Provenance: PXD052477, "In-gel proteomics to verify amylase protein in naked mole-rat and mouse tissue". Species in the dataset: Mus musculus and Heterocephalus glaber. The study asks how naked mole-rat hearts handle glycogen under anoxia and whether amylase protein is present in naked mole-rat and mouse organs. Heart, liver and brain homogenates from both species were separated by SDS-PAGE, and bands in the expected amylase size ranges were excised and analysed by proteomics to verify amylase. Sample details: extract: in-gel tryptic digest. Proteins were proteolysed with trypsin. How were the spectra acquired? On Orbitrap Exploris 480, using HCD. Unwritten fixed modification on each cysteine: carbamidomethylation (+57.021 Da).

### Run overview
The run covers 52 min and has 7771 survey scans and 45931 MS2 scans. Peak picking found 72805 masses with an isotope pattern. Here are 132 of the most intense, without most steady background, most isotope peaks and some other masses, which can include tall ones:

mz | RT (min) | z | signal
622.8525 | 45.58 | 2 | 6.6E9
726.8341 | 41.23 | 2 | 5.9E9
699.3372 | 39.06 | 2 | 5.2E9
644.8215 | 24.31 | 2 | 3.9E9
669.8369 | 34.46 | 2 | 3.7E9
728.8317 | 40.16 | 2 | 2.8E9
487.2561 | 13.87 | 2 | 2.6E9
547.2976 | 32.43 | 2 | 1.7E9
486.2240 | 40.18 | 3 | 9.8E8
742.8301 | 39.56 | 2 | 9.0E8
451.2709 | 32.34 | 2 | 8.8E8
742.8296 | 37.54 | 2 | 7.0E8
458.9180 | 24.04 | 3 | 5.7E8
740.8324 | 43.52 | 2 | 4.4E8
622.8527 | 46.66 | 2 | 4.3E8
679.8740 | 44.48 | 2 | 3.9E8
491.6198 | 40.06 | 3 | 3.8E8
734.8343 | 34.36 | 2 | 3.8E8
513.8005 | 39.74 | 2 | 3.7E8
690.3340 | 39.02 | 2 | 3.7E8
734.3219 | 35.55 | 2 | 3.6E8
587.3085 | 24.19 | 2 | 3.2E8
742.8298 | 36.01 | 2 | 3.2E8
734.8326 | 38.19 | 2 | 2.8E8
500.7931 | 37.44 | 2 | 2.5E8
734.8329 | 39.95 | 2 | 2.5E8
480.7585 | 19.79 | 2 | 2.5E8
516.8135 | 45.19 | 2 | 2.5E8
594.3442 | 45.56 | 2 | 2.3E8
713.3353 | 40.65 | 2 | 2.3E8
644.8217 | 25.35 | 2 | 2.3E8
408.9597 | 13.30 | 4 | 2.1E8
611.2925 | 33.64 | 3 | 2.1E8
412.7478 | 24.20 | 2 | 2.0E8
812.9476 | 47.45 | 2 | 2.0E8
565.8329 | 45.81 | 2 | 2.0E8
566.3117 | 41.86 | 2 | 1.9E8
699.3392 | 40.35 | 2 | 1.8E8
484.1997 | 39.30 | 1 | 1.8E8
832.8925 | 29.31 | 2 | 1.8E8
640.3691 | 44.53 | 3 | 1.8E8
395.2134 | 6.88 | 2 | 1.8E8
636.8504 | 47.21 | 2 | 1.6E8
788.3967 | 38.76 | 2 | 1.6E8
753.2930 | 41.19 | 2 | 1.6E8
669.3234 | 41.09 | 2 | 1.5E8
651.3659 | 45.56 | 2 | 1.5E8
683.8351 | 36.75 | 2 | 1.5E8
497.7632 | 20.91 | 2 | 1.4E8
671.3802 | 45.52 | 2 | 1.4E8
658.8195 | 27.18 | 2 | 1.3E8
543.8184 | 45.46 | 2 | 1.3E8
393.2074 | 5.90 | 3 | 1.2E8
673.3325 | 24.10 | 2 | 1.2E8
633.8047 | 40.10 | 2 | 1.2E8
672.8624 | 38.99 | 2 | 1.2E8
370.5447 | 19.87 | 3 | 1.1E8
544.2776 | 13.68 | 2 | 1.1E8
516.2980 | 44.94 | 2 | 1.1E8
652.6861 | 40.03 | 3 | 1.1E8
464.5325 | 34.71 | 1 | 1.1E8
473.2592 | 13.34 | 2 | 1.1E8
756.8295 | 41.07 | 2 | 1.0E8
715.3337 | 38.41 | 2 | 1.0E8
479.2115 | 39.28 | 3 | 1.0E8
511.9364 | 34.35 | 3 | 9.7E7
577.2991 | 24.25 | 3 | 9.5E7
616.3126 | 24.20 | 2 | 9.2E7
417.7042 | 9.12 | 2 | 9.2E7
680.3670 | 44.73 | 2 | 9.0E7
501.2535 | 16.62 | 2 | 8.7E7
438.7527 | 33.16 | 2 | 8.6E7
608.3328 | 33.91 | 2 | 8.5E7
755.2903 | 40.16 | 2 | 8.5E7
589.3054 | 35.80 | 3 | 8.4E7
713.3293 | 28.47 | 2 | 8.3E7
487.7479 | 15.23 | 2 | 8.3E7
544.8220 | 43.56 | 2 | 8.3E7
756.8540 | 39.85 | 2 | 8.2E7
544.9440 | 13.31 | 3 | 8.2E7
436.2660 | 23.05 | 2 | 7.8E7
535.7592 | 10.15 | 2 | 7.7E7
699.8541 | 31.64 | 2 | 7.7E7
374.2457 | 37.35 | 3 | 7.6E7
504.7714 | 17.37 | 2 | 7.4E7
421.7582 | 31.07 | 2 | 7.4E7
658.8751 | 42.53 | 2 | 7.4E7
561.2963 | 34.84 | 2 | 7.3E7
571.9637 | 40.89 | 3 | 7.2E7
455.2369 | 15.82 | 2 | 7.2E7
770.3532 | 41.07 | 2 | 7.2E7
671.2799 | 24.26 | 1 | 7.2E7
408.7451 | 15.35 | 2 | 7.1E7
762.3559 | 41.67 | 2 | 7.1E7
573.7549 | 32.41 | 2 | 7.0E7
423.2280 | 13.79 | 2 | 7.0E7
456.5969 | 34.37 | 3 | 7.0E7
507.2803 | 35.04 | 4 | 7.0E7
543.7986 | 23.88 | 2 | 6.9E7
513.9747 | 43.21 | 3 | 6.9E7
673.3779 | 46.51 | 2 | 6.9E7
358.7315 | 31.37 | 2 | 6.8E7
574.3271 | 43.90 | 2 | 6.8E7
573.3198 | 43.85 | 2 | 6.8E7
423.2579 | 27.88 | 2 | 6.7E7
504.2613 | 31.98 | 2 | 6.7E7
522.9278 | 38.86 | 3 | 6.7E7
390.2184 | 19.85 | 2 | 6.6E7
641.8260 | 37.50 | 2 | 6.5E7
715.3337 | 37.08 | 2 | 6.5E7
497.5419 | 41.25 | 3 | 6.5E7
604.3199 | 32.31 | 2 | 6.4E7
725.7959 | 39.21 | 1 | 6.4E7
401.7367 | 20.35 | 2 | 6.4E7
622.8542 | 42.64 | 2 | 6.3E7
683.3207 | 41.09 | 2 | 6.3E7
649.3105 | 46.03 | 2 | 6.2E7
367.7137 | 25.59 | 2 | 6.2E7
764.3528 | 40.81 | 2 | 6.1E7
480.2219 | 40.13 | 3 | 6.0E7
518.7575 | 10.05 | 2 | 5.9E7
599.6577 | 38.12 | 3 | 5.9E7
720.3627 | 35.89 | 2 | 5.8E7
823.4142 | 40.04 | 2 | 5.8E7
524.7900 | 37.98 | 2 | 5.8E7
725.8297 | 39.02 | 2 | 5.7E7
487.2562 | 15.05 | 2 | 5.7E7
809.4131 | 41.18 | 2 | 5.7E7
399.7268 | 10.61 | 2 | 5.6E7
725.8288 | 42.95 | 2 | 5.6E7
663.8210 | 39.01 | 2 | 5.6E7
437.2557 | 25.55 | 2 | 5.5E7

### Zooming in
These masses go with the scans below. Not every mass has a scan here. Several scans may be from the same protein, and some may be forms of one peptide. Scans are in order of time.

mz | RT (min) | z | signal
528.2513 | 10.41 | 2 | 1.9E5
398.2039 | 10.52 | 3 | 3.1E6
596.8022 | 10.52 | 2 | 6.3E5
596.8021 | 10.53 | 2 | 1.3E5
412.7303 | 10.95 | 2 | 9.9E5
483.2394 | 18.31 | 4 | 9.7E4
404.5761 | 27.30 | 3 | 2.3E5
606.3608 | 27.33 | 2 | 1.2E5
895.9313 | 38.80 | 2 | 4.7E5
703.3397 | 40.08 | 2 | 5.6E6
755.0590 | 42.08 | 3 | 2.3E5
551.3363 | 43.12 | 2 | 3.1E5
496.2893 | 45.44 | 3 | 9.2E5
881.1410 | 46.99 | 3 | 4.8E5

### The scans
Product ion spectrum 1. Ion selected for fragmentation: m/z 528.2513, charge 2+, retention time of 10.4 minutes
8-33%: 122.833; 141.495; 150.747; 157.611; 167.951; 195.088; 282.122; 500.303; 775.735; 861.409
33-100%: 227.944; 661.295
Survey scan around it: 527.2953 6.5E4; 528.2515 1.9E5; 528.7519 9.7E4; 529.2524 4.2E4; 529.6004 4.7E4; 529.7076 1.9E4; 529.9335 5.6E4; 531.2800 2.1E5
Identified fragments: y5 at 661.30 | y7 at 861.41 | b2 at 195.09 | b3 at 282.12
Interpretation: GHSIPECQK
Posterior probability: 0.90
Lower-ranked matches: none close

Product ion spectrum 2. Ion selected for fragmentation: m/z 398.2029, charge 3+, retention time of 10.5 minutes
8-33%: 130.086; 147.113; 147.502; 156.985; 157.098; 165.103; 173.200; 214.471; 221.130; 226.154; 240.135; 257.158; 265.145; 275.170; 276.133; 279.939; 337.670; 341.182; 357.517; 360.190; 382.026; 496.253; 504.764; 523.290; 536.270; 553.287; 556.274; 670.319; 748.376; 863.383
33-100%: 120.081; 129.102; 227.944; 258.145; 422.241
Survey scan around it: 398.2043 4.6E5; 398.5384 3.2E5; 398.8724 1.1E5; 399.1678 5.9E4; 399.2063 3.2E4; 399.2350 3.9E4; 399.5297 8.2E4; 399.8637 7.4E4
Identified fragments: y1 at 147.11 | y2 at 275.17 | y3 at 422.24 | y4 at 523.29 | y8(2+) at 504.76 | y9(2+) at 553.29 | b3(2+) at 157.10 | b5 at 556.27 | b6 at 670.32 | y1-18 at 129.10 | y1-17 at 130.09 | y2-17 at 258.15 | internal PK at 226.15 | internal FQ at 276.13 | internal PKD at 341.18 | imm(F) at 120.08
Interpretation: SPKDQNTFQK
Posterior probability: 0.99
Lower-ranked matches: none close

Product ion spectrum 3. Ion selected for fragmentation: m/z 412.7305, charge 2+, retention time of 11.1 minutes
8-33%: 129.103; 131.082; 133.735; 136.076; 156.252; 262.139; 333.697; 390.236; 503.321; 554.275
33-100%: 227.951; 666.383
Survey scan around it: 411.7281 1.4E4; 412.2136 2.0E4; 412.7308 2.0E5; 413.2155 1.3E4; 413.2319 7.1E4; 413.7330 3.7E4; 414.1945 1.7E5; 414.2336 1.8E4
Identified fragments: y2 at 262.14 | y3 at 390.24 | y4 at 503.32 | y5 at 666.38 | y5(2+) at 333.70 | y1-18 at 129.10 | a2 at 131.08 | imm(Y) at 136.08
Interpretation: SAYLKDK
Posterior probability: 0.90
Lower-ranked matches: none close

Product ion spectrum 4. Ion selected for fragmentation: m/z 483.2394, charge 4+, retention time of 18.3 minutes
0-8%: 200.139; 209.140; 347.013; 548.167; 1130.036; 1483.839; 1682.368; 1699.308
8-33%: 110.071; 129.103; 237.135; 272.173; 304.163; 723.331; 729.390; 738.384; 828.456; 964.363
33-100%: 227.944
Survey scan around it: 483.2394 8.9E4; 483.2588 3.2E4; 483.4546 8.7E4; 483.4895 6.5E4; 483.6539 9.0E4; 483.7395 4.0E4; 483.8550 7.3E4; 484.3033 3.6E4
Identified fragments: no ion series assigned
Interpretation: unassigned

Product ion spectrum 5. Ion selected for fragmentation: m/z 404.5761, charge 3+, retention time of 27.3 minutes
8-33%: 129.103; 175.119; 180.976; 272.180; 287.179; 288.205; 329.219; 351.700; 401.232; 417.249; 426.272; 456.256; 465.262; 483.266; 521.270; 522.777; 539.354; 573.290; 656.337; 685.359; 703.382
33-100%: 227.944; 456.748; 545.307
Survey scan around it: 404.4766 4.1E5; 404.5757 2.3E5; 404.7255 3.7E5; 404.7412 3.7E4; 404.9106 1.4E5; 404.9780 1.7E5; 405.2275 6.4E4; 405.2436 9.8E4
Identified fragments: y1 at 175.12 | y2 at 288.21 | y3 at 417.25 | y4 at 545.31 | b3 at 329.22 | b4 at 426.27 | b5 at 539.35 | y5-17 at 656.34
Interpretation: KVTPLQQELR
Posterior probability: 0.99
Lower-ranked matches: none close

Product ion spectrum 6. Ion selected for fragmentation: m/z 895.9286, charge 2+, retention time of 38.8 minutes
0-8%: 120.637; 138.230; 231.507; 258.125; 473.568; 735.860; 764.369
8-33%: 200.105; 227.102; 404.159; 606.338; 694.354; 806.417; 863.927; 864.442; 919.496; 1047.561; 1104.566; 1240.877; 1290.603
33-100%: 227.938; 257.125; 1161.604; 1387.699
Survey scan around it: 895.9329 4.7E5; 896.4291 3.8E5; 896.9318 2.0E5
Identified fragments: y5 at 606.34 | y7 at 806.42 | y8 at 919.50 | y10 at 1047.56 | y12 at 1161.60 | y14 at 1387.70 | y14(2+) at 694.35 | b2 at 200.11 | b3 at 257.13 | b4 at 404.16 | p-64(2+) at 863.93 | internal PE at 227.10
Interpretation: AQGM[Oxidation]PEGGGALAEGFQVR
Posterior probability: 0.99
Lower-ranked matches: none close

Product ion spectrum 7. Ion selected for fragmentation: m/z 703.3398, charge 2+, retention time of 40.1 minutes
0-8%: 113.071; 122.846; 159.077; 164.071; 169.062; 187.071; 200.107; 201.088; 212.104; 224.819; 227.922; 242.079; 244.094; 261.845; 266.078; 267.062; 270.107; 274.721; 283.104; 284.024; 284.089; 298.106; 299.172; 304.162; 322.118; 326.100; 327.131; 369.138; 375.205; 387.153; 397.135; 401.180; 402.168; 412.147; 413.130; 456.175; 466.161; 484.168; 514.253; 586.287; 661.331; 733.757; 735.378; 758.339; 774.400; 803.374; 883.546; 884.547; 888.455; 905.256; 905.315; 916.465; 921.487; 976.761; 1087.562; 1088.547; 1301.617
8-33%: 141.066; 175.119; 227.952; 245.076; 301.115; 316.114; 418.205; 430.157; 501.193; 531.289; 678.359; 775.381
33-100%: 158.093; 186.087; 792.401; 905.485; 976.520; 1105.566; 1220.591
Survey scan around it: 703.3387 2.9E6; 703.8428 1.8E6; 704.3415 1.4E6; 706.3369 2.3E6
Identified fragments: y1 at 175.12 | y2 at 304.16 | y3 at 418.21 | y4 at 531.29 | y5 at 678.36 | y6 at 792.40 | y7 at 905.49 | y8 at 976.52 | y9 at 1105.57 | y10 at 1220.59 | b2 at 186.09 | b3 at 301.12 | b4 at 430.16 | b5 at 501.19 | y3-17 at 401.18 | y5-17 at 661.33 | y6-17 at 775.38 | y7-17 at 888.46 | y9-18 at 1087.56 | y9-17 at 1088.55 | b2-17 at 169.06 | b3-18 at 283.10 | b3-17 at 284.09 | b4-18 at 412.15 | b4-17 at 413.13 | b5-17 at 484.17 | a2 at 158.09 | internal AD-28 at 159.08 | internal AD at 187.07 | internal EA at 201.09 | internal NE at 244.09 | internal DE at 245.08 | internal ADE-18 at 298.11 | internal AIN at 299.17 | internal ADE at 316.11 | internal INF at 375.21 | internal ADEA at 387.15
Interpretation: NADEAINFINER
Posterior probability: 0.99
Lower-ranked matches: none close

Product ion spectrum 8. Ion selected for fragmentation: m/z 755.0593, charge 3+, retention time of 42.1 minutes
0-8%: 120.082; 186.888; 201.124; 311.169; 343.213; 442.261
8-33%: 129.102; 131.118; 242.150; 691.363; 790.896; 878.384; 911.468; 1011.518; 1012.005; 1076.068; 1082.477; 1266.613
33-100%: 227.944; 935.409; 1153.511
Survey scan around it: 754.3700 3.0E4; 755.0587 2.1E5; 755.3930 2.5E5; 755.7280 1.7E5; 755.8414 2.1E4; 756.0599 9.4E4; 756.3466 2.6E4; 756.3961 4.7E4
Identified fragments: y8 at 878.38 | y9 at 935.41 | y10 at 1082.48 | y11 at 1153.51 | y12 at 1266.61 | y17(2+) at 911.47 | y19(2+) at 1011.52 | b2 at 242.15 | b4 at 442.26 | b3-18 at 311.17 | internal SL at 201.12 | imm(F) at 120.08
Interpretation: IQSLLEGQKIAFGGETDEATR
Posterior probability: 0.90
Lower-ranked matches: none close

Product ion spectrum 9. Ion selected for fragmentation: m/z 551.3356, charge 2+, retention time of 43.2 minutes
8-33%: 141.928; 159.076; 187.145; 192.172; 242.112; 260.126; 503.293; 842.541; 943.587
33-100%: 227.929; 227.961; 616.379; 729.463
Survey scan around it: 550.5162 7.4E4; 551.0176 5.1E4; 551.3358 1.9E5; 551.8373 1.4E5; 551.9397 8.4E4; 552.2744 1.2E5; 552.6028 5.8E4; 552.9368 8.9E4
Identified fragments: y4 at 503.29 | y5 at 616.38 | y6 at 729.46 | y7 at 842.54 | y8 at 943.59 | b2 at 159.08 | b3 at 260.13 | b3-18 at 242.11
Interpretation: SATILIQLSR
Posterior probability: 0.99
Lower-ranked matches: none close

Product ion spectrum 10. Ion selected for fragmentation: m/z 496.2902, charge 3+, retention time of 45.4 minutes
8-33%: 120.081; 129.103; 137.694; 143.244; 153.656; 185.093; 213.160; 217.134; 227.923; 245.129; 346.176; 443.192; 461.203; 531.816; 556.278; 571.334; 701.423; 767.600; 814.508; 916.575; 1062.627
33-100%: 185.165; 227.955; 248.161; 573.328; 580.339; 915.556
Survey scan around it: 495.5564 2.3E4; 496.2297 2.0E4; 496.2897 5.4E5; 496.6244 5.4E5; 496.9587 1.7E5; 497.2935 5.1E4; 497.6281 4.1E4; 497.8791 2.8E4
Identified fragments: y2 at 248.16 | y5 at 573.33 | y6 at 701.42 | y7 at 814.51 | y8 at 915.56 | y9 at 1062.63 | y9(2+) at 531.82 | y10(2+) at 580.34 | b2 at 213.16 | y1-18 at 129.10 | y10-18(2+) at 571.33 | a2 at 185.17 | internal PF-28 at 217.13 | internal PF at 245.13 | internal PFT at 346.18 | internal DPFT at 461.20 | imm(F) at 120.08
Interpretation: VLDPFTIKPLDTK
Posterior probability: 0.99
Lower-ranked matches: none close

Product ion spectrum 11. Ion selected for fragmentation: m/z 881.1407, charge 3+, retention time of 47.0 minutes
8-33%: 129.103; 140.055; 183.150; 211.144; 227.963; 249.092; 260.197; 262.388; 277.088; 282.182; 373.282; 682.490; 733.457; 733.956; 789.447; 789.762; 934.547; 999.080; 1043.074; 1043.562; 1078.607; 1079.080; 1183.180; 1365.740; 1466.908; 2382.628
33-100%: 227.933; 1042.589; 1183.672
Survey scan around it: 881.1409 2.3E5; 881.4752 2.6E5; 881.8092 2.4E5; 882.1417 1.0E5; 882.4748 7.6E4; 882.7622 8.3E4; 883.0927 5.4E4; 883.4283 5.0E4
Identified fragments: y2 at 260.20 | y3 at 373.28 | y6 at 682.49 | y13(2+) at 733.46 | y17(2+) at 934.55 | y18(2+) at 999.08 | y19(2+) at 1042.59 | y22(2+) at 1183.18 | b2 at 277.09 | y1-18 at 129.10 | a2 at 249.09 | internal PLA at 282.18 | y13(2+)+i at 733.96 | y22(2+)+i at 1183.67
Interpretation: M[Oxidation]EPLASESVSEPTQEKLSPLVLLK
Posterior probability: 0.90
Lower-ranked matches: none close

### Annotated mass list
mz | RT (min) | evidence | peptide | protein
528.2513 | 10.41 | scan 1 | GHSIPECQK | Citrate synthase (A0AAX6RL62)
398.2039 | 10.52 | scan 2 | SPKDQNTFQK | Tbrg4
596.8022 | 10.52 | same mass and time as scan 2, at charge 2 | SPKDQNTFQK | Tbrg4
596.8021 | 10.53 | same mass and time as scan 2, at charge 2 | SPKDQNTFQK | Tbrg4
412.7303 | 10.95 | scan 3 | SAYLKDK | Tbrg4
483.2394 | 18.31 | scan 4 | no label | -
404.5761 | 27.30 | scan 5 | KVTPLQQELR | Tbrg4
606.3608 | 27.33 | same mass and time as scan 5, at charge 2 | KVTPLQQELR | Tbrg4
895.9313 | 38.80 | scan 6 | AQGM[Oxidation]PEGGGALAEGFQVR | Mfn2
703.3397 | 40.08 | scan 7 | NADEAINFINER | Aldehyde dehydrogenase family 3 member A2 (G5BKL8)
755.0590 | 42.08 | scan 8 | IQSLLEGQKIAFGGETDEATR | Aldehyde dehydrogenase family 3 member A2 (G5BKL8)
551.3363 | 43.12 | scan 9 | SATILIQLSR | Tbrg4
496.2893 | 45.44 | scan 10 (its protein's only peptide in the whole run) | VLDPFTIKPLDTK | TKT (rests on one peptide)
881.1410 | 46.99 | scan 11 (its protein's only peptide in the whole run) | M[Oxidation]EPLASESVSEPTQEKLSPLVLLK | Serpinf2 (rests on one peptide)

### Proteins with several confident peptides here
- Scans 2, 3, 5 and 9: 4 peptides of FAST kinase domain-containing protein 4 (Tbrg4, A0AAX6SL47, Heterocephalus glaber). These scans cover residues 101-110, 445-454, 487-496 and 613-619 of its 630 residues.
- Scans 7 and 8: 2 peptides of Aldehyde dehydrogenase family 3 member A2 (GW7_18023, G5BKL8, Heterocephalus glaber). These scans cover residues 298-318 and 351-362 of its 583 residues.